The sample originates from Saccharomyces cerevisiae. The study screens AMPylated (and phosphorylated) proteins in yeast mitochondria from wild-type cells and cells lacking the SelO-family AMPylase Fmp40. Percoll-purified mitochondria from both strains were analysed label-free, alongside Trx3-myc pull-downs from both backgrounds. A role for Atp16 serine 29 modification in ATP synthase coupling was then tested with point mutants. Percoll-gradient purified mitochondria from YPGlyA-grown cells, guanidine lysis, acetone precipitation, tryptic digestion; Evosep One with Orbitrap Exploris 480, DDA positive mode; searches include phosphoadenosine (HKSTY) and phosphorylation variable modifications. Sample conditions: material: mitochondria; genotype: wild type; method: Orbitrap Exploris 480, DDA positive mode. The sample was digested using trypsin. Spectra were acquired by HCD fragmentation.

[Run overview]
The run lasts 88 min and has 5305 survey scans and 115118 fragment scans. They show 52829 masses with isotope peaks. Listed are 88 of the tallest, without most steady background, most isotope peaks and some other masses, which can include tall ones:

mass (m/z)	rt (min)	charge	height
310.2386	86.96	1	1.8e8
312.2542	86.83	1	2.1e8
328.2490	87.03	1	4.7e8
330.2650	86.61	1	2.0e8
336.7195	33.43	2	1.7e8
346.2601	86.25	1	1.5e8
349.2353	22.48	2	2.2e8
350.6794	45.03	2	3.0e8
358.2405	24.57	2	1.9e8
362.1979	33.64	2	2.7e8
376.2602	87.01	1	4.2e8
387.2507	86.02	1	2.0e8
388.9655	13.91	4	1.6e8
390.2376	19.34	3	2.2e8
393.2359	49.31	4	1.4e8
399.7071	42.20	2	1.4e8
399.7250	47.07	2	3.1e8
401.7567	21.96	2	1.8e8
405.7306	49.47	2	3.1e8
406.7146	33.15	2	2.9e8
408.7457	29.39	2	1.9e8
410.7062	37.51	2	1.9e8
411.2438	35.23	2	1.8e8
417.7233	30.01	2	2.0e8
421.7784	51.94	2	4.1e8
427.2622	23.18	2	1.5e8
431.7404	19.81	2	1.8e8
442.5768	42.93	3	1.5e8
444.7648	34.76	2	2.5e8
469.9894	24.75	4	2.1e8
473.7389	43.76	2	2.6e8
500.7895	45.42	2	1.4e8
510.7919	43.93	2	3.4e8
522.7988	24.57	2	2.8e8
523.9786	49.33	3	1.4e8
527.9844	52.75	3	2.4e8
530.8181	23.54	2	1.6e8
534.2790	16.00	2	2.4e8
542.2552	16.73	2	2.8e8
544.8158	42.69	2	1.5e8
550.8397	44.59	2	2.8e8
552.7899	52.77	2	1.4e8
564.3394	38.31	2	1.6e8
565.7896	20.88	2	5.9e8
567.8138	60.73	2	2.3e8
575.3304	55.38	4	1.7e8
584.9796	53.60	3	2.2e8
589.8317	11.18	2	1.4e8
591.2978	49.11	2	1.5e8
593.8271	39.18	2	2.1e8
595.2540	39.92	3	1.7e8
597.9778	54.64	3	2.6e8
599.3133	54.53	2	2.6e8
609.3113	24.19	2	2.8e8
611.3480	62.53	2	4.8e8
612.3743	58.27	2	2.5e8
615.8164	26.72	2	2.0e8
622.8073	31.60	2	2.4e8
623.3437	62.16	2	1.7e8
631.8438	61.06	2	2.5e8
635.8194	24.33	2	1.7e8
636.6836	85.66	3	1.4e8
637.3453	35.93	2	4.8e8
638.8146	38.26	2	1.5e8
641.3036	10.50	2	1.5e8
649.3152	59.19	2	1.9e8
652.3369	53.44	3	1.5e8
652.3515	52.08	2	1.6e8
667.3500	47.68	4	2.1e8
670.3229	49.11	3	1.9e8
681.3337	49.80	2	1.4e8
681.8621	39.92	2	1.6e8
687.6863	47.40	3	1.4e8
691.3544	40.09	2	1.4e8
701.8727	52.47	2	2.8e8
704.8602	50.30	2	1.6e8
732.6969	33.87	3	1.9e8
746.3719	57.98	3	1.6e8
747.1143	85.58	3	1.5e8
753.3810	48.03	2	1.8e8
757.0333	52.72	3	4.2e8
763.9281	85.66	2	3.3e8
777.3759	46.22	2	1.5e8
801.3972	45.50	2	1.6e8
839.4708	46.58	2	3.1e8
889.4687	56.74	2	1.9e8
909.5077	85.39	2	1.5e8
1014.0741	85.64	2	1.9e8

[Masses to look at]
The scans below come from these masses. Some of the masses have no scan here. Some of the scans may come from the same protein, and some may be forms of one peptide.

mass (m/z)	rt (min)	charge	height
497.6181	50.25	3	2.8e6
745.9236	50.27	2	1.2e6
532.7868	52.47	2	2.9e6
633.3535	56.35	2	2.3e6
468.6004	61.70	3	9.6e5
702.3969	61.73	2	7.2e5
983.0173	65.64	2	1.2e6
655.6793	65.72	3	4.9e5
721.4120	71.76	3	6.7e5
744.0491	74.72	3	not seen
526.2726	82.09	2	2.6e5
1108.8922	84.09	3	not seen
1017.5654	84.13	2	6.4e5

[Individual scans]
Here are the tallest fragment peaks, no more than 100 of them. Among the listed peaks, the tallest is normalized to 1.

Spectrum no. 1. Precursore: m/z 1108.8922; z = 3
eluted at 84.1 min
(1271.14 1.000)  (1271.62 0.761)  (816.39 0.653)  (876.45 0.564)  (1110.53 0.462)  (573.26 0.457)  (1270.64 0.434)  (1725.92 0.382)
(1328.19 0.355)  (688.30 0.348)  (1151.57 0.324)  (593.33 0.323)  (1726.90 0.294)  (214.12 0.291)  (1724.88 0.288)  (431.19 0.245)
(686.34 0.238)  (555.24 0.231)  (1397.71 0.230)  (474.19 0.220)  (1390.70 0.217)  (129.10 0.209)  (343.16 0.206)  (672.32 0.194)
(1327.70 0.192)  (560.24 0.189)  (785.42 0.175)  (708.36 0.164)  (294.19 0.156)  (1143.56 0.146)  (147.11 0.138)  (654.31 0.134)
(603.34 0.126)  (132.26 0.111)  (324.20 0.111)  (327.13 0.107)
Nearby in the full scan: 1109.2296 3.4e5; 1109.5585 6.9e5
Annotated peaks: 1271.14 y23++ iso1 | 876.45 y8 | 573.26 b5 | 1270.64 y23++ | 688.30 internal PGFEEQ | 1151.57 y11 | 593.33 y5 | 214.12 b2 | 1724.88 y16 | 431.19 internal PGFE | 555.24 b5-H2O | 1397.71 y13 | 474.19 internal NETE | 129.10 y1-H2O | 343.16 b3 | 672.32 b6 | 708.36 y6 | 294.19 y2 | 147.11 y1 | 654.31 b6-H2O
Best candidate: VNETEVLPGFEEQKPMVFVGAFPADGIEFK [90%]
Source protein: Translation factor GUF1, mitochondrial (GUF1, P46943)

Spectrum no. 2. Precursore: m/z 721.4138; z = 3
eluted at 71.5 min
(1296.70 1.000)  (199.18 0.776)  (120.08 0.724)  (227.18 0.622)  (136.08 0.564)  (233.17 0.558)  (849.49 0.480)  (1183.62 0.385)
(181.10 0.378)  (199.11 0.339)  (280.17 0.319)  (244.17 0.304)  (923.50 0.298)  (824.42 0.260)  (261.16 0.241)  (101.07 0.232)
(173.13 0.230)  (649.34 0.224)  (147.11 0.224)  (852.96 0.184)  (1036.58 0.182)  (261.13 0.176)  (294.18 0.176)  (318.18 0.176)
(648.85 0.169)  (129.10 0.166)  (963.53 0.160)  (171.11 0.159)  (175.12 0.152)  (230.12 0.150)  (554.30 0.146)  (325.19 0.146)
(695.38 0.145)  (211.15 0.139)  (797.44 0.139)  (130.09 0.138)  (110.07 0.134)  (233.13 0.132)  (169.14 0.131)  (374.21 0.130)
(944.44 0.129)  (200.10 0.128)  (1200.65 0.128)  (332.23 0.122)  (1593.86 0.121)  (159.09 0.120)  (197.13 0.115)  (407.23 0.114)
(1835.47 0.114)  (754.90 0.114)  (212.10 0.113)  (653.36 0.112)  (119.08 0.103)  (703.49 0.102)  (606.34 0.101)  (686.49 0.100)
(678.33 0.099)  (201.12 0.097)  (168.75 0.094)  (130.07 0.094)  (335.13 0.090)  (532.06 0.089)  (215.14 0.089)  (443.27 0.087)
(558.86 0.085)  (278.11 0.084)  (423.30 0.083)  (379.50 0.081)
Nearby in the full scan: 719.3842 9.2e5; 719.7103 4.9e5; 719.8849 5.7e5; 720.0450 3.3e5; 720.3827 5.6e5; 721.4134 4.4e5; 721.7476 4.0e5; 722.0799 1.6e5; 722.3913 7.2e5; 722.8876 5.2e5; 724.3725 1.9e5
Annotated peaks: 1296.70 y11 | 199.18 a2 | 120.08 immonium F | 227.18 b2 | 136.08 immonium Y | 923.50 y8 | 824.42 y7 | 101.07 immonium Q | 147.11 y1 | 852.96 y15-NH3++ | 1036.58 y9 | 648.85 y11++ | 129.10 y1-H2O | 695.38 y6 | 797.44 y14++ | 130.09 y1-NH3 | 374.21 internal PYL | 332.23 y3 | 1593.86 y14 | 423.30 b4-H2O
Best candidate: LIITQPTVPYLVEFTDGKK [99%]
Source protein: Translation factor GUF1, mitochondrial (GUF1, P46943)

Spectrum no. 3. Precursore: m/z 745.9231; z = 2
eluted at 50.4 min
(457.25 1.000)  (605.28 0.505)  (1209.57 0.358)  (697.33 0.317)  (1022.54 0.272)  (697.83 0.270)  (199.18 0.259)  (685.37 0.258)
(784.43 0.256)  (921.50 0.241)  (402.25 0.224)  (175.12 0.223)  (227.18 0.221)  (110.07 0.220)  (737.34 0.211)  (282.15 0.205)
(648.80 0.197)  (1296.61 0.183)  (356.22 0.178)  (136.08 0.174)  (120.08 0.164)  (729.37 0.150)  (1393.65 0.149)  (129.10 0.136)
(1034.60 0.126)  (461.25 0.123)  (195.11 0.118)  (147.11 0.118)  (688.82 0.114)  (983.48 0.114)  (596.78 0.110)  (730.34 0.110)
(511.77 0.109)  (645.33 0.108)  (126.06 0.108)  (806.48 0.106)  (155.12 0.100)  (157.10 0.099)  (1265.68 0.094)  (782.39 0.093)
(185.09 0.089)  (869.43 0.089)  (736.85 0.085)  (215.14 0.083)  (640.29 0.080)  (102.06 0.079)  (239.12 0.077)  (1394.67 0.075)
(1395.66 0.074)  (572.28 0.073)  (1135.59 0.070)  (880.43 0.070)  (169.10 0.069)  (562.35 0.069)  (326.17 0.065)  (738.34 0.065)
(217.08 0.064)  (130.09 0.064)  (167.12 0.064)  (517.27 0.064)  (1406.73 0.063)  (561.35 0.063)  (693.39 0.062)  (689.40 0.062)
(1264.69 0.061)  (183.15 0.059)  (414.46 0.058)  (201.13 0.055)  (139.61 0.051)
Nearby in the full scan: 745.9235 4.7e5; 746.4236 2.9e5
Annotated peaks: 457.25 y4 | 1022.54 y9 | 199.18 a2 | 685.37 y6 | 784.43 y7 | 921.50 y8 | 175.12 y1 | 227.18 b2 | 110.07 immonium H | 356.22 b3 | 1034.60 b9 | 461.25 y8++ | 511.77 y9++ | 806.48 b7 | 1265.68 y11 iso1 | 102.06 immonium E | 572.28 y5 | 326.17 internal IDP | 689.40 b6-H2O | 1264.69 y11
Best candidate: LLEITHVIDPNAR [99%]
Source protein: Translation factor GUF1, mitochondrial (GUF1, P46943)

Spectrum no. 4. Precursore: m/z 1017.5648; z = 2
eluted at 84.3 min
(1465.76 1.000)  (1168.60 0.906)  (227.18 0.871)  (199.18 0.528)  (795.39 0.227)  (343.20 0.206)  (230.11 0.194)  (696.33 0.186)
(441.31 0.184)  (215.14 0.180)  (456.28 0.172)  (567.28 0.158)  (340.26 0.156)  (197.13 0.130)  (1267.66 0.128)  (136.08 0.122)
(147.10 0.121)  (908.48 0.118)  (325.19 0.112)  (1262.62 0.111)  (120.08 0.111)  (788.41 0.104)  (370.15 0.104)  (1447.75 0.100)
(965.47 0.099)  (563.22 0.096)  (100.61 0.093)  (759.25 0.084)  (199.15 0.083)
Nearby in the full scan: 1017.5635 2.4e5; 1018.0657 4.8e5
Compared with scan 2, the neutral mass is about 128.10 Da lighter. Recurring here: that scan's b2. Moved by the same mass: that scan's y6 to 567.28 (y5 here), y7 to 696.33 (y6 here), y8 to 795.39 (y7 here), y9 to 908.48 (y8 here), y11 to 1168.60 (y10 here).
Annotated peaks: 1465.76 y13 | 1168.60 y10 | 227.18 b2 | 199.18 a2 | 795.39 y7 | 343.20 internal ITQ | 230.11 internal TQ | 696.33 y6 | 441.31 b4 | 215.14 internal IT | 456.28 internal IITQ | 567.28 y5 | 340.26 b3 | 197.13 internal VP | 1267.66 y11 | 136.08 immonium Y | 908.48 y8 | 325.19 internal ITQ-H2O | 120.08 immonium F | 788.41 y14-H2O++ | 1447.75 y13-H2O
Best candidate: LIITQPTVPYLVEFTDGK [99%]
Source protein: Translation factor GUF1, mitochondrial (GUF1, P46943)

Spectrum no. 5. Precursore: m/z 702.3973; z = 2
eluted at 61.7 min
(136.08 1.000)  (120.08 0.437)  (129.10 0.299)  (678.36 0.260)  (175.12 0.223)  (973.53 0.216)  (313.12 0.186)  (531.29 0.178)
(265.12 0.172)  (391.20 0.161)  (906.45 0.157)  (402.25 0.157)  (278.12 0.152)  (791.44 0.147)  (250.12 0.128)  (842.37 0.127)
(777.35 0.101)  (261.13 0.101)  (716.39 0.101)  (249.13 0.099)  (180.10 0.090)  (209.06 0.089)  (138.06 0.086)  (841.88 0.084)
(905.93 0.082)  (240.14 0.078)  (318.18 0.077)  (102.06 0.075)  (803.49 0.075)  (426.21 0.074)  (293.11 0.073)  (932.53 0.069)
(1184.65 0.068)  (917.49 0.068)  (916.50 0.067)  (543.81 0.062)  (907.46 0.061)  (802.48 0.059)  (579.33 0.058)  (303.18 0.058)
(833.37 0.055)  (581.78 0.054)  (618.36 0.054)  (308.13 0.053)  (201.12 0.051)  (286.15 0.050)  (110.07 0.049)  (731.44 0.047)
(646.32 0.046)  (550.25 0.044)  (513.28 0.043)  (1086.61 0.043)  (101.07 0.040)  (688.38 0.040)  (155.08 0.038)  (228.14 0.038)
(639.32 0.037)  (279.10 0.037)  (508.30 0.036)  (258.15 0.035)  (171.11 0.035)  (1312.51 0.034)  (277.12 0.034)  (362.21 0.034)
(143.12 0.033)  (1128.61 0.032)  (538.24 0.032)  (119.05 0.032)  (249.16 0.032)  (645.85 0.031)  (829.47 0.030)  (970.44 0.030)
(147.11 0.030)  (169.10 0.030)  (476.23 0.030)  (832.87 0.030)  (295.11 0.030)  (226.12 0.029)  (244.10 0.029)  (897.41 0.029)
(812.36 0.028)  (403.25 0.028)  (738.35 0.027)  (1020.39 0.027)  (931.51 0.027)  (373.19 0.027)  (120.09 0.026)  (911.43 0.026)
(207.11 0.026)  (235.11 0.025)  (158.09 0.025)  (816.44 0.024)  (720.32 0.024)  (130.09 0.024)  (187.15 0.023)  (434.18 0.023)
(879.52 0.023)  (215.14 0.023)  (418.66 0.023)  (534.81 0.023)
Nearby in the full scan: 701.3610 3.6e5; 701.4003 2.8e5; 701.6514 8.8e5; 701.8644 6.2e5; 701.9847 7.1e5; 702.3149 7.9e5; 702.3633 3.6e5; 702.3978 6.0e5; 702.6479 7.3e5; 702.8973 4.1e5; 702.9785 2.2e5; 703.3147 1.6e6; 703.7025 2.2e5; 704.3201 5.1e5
Annotated peaks: 120.08 immonium F | 175.12 y1 | 973.53 y9 | 716.39 y6 | 318.18 b3 | 916.50 y8 | 543.81 y10++ | 579.33 y5 | 110.07 immonium H | 1086.61 y10 | 508.30 y4 | 171.11 b2 | 143.12 a2 | 645.85 y12++ | 829.47 y7 | 158.09 y1-NH3 | 534.81 y10-H2O++
Best candidate: LGFLGSLHASVFR [99%]
Source protein: Translation factor GUF1, mitochondrial (GUF1, P46943)
Likely also present: AM[+15.9949]GPLTQLVWDR/2 at m/z 701.86, with 476.23 y3 | 688.38 y5 | 816.44 y6 | 917.49 y7 | 1184.65 y10

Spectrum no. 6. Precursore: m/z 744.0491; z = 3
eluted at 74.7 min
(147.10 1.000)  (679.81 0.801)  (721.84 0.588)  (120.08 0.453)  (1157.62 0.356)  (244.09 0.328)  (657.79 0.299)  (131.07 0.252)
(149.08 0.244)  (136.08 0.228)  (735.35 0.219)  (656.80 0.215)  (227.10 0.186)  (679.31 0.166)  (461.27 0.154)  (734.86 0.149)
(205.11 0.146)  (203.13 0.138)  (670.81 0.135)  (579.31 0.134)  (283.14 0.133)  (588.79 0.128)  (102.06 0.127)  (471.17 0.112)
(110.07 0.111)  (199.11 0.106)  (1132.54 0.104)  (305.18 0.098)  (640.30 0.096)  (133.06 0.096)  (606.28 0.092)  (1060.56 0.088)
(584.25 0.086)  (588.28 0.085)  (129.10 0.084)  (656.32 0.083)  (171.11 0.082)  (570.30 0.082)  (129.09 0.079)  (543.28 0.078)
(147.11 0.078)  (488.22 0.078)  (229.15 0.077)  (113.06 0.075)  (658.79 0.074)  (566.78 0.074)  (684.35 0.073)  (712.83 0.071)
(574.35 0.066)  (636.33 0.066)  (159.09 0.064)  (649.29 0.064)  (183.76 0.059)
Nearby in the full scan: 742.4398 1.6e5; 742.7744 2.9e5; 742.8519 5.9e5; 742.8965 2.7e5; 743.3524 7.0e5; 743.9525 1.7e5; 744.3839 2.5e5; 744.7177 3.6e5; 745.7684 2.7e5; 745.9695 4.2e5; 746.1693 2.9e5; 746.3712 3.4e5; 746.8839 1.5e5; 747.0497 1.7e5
Annotated peaks: 120.08 immonium F | 1157.62 y11 | 244.09 b2 | 461.27 y5 | 579.31 y11++ | 102.06 immonium E | 471.17 internal PEED | 305.18 y3 | 1060.56 y10 | 129.10 y1-H2O | 570.30 y11-H2O++ | 147.11 y1 | 574.35 y6
Best candidate: DQIVNNFELPEEDIIGVSAK [90%]
Source protein: Translation factor GUF1, mitochondrial (GUF1, P46943)

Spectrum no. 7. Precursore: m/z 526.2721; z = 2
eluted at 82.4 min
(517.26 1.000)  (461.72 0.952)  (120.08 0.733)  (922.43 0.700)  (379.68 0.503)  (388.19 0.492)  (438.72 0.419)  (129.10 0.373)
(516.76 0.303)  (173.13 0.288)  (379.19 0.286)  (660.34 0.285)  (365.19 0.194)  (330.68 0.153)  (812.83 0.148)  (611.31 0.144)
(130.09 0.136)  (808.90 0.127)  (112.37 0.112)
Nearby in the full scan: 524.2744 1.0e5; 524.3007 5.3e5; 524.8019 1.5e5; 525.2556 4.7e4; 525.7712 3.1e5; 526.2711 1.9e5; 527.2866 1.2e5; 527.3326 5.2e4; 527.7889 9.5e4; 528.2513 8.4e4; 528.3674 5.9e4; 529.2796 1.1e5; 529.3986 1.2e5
Annotated peaks: 517.26 p-NH3++ | 461.72 y8++ | 922.43 y8 | 516.76 p-H2O++ | 660.34 b6 | 365.19 b7-H2O++ | 330.68 b6++
Best candidate: KSSNSRSER selected as M+1 [35%]; something else [65%]
Source protein: RNA polymerase I termination factor (NSI1, Q12457), if the peptide is right

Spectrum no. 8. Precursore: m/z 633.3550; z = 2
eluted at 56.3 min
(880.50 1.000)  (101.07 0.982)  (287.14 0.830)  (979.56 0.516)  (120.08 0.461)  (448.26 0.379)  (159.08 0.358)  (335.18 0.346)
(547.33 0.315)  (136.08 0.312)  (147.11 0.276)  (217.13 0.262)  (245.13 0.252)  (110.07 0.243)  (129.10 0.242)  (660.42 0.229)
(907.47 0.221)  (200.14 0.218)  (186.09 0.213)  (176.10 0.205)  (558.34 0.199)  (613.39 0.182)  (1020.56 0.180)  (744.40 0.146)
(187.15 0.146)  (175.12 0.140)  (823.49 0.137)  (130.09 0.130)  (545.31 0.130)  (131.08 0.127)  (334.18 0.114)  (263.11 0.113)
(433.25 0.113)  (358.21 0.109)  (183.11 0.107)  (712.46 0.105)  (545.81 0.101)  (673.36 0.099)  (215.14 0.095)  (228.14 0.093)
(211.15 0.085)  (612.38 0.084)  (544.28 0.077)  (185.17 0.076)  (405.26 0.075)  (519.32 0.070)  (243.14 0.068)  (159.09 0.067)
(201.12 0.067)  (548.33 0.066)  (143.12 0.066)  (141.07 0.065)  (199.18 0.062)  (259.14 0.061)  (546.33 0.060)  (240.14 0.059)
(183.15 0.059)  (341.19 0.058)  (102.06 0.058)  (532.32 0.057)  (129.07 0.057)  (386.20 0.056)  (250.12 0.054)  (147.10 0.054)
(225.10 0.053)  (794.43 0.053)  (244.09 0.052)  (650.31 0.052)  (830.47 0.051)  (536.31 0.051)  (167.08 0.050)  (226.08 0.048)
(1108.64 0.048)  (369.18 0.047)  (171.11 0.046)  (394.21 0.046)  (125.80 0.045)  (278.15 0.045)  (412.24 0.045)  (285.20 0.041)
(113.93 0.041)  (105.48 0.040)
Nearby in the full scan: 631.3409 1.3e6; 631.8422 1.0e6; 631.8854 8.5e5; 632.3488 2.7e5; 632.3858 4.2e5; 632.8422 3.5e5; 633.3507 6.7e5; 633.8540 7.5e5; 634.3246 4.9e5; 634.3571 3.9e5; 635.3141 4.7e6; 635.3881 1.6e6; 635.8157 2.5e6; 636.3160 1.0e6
Annotated peaks: 880.50 y8 | 101.07 immonium Q | 287.14 b3 | 979.56 y9 | 448.26 y4 | 159.08 b2 | 335.18 y3 | 547.33 y5 | 136.08 immonium Y | 147.11 y1 | 129.10 y1-H2O | 660.42 y6 | 200.14 internal QV-CO | 186.09 internal GQ | 130.09 y1-NH3 | 131.08 a2 | 334.18 internal GYL | 433.25 internal VGYL | 228.14 internal QV | 143.12 internal LG-CO | 141.07 b2-H2O | 259.14 a3 | 386.20 b4 | 369.18 b4-NH3 | 171.11 internal LG | 278.15 y2 | 412.24 y7++
Best candidate: TGQVGYLVLGMK [99%]
Source protein: Translation factor GUF1, mitochondrial (GUF1, P46943)

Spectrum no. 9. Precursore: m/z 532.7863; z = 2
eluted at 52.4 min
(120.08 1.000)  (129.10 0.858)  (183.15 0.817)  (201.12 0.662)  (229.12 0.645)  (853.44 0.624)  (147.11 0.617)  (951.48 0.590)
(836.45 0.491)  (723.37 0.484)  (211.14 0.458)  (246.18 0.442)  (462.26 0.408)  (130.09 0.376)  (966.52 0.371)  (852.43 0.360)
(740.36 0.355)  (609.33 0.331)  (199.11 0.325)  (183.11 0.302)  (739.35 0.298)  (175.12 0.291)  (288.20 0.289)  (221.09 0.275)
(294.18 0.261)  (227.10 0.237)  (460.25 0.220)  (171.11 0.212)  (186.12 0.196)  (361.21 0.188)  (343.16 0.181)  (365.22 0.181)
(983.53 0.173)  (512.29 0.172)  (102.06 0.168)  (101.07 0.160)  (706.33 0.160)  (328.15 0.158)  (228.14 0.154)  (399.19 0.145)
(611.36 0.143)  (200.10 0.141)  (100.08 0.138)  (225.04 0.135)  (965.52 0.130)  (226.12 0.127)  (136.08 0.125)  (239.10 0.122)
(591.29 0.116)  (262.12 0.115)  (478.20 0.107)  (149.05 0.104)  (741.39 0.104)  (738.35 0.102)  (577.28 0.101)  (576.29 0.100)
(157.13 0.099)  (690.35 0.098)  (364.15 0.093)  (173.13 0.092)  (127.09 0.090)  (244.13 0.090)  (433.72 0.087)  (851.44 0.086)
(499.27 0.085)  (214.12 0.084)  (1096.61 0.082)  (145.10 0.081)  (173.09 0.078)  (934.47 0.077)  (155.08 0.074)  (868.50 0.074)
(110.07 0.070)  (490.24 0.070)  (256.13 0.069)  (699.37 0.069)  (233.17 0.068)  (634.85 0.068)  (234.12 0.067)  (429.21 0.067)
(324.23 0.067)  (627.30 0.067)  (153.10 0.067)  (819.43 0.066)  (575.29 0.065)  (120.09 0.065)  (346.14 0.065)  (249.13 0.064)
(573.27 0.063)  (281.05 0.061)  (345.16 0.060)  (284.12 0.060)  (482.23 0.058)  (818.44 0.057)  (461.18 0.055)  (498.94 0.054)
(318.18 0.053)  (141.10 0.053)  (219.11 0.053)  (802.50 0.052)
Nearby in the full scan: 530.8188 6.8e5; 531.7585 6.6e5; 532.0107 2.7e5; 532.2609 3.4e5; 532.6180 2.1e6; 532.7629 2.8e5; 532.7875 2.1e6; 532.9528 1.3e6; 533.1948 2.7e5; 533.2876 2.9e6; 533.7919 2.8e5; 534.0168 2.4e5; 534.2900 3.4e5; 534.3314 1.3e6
Annotated peaks: 120.08 immonium F | 129.10 y1-H2O | 201.12 a2 | 229.12 b2 | 147.11 y1 | 951.48 y8 | 836.45 y7 | 723.37 y6 | 246.18 y2 | 462.26 y4 | 130.09 y1-NH3 | 609.33 y5 | 361.21 y3 | 343.16 internal DLN | 478.20 internal NFTD | 364.15 internal FTD | 490.24 internal DLNF | 819.43 y7-NH3 | 346.14 internal FTD-H2O | 818.44 y7-H2O
Best candidate: IDLNFTDVK [99%]
Source protein: Translation factor GUF1, mitochondrial (GUF1, P46943)
Likely also present: TPETAIDKEVFAFK/3 at m/z 532.62, with 199.11 b2 | 294.18 y2 | 328.15 b3 | 365.22 y3 | 512.29 y4 | 611.36 y5 | 868.50 y7 | 1096.61 y9

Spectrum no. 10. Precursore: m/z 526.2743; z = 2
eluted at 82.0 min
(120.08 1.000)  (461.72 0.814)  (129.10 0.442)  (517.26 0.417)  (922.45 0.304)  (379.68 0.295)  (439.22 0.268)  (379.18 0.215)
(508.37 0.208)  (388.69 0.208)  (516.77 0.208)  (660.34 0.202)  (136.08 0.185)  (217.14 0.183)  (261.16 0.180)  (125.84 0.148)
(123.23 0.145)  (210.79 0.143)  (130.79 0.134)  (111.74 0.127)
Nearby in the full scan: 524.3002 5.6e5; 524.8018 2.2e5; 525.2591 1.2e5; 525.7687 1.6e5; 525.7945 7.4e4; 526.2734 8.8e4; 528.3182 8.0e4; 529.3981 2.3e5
Annotated peaks: 461.72 y8++ | 517.26 p-NH3++ | 922.45 y8 | 516.77 p-H2O++ | 660.34 b6
Best candidate: KSSNSRSER selected as M+1 [30%]; something else [70%]
Source protein: RNA polymerase I termination factor (NSI1, Q12457), if the peptide is right

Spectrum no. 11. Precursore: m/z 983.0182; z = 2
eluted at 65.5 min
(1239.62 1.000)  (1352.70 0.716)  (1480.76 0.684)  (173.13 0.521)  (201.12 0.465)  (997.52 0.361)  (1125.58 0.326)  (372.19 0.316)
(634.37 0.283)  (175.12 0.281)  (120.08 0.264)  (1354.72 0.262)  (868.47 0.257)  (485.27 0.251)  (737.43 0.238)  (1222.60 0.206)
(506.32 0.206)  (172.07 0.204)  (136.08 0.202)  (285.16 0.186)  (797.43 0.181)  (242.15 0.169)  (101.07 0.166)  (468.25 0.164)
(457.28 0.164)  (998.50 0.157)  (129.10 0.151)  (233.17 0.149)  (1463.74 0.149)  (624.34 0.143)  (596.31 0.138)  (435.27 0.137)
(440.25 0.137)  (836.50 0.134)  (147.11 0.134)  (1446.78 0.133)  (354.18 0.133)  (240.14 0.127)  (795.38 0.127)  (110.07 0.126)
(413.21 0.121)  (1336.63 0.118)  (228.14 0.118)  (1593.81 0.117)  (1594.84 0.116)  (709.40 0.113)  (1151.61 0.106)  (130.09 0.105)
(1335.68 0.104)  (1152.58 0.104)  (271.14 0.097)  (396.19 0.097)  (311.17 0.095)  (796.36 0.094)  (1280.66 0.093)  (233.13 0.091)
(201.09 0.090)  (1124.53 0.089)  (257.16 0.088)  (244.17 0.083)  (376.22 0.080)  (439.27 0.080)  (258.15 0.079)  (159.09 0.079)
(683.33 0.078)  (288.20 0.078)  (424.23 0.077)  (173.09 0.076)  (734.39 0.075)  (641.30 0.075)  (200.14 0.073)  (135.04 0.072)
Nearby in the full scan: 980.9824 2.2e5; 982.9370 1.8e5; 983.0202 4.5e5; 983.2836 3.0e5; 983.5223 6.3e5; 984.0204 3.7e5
Annotated peaks: 1239.62 y10 | 1352.70 y11 | 1480.76 y12 | 173.13 a2 | 201.12 b2 | 997.52 y8 | 1125.58 y9 | 372.19 b4 | 634.37 y5 | 175.12 y1 | 120.08 immonium F | 868.47 y7 | 485.27 b5 | 1222.60 y10-NH3 | 506.32 y4 | 172.07 internal GN | 136.08 immonium Y | 285.16 internal GNI | 797.43 y6 | 242.15 internal IQ | 101.07 immonium Q | 468.25 b5-NH3 | 457.28 a5 | 1463.74 y12-NH3 | 596.31 b6-NH3 | 435.27 y3 | 354.18 b4-H2O | 240.14 b3-H2O | 228.14 internal NI | 1335.68 y11-NH3 | 271.14 internal VGN | 201.09 internal EA | 258.15 b3 | 288.20 y2 | 173.09 internal EA-CO | 200.14 internal NI-CO
Best candidate: TVGNIQINQEAYQAFLR [99%]
Source protein: Translation factor GUF1, mitochondrial (GUF1, P46943)

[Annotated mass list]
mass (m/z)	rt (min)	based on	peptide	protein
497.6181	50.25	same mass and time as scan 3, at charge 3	LLEITHVIDPNAR	GUF1
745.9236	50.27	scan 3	LLEITHVIDPNAR	GUF1
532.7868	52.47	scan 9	IDLNFTDVK	GUF1
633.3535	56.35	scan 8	TGQVGYLVLGMK	GUF1
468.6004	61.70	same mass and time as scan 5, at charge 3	LGFLGSLHASVFR	GUF1
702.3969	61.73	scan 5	LGFLGSLHASVFR	GUF1
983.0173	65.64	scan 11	TVGNIQINQEAYQAFLR	GUF1
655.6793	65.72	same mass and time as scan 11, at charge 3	TVGNIQINQEAYQAFLR	GUF1
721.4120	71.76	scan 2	LIITQPTVPYLVEFTDGKK	GUF1
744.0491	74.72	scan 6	DQIVNNFELPEEDIIGVSAK	GUF1
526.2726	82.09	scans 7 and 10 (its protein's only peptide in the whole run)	KSSNSRSER selected as M+1 (only a guess)	NSI1, if the peptide is right (rests on one peptide)
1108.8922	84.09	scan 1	VNETEVLPGFEEQKPMVFVGAFPADGIEFK	GUF1
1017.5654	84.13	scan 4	LIITQPTVPYLVEFTDGK	GUF1

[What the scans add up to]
- Scans 1, 2, 3, 4, 5, 6, 8, 9 and 11: 9 peptides of Translation factor GUF1, mitochondrial (GUF1, P46943). These scans cover residues 66-78, 176-184, 188-207, 296-307, 324-353, 385-397, 408-426 and 628-644 of its 645 residues.